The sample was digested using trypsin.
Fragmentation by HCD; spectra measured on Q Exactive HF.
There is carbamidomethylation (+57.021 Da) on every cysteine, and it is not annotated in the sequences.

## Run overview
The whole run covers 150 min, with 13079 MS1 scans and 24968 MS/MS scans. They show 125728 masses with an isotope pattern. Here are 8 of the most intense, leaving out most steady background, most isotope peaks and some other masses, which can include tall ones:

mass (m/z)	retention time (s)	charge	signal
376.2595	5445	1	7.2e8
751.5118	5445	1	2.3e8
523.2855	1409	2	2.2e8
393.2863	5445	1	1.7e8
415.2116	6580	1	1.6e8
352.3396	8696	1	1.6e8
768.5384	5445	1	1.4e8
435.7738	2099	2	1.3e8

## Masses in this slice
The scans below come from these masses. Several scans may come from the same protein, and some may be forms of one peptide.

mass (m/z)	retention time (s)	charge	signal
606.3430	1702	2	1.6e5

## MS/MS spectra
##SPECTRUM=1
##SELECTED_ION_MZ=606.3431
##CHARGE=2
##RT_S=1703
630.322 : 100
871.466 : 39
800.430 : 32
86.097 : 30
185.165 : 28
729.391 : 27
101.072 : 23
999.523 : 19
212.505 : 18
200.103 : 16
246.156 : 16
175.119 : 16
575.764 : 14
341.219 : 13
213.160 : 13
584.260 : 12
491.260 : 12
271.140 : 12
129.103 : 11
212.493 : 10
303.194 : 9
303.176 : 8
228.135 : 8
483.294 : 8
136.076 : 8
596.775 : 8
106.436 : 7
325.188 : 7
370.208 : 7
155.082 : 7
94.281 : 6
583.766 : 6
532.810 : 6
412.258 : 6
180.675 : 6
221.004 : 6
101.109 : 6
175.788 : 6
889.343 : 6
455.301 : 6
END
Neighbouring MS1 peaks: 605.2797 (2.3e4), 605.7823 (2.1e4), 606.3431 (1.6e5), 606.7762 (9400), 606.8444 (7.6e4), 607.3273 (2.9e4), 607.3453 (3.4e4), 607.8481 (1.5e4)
Fragment matches: 630.32 = y6; 86.10 = immonium L/I; 729.39 = y7; 175.12 = y1; 228.14 = b2; 483.29 = b5; 370.21 = b4; 455.30 = a5
Interpretation: NLAAIVPDSVGR, probability 80%; alternatively anything else, probability 20%

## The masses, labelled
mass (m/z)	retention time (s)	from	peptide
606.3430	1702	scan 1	NLAAIVPDSVGR (uncertain)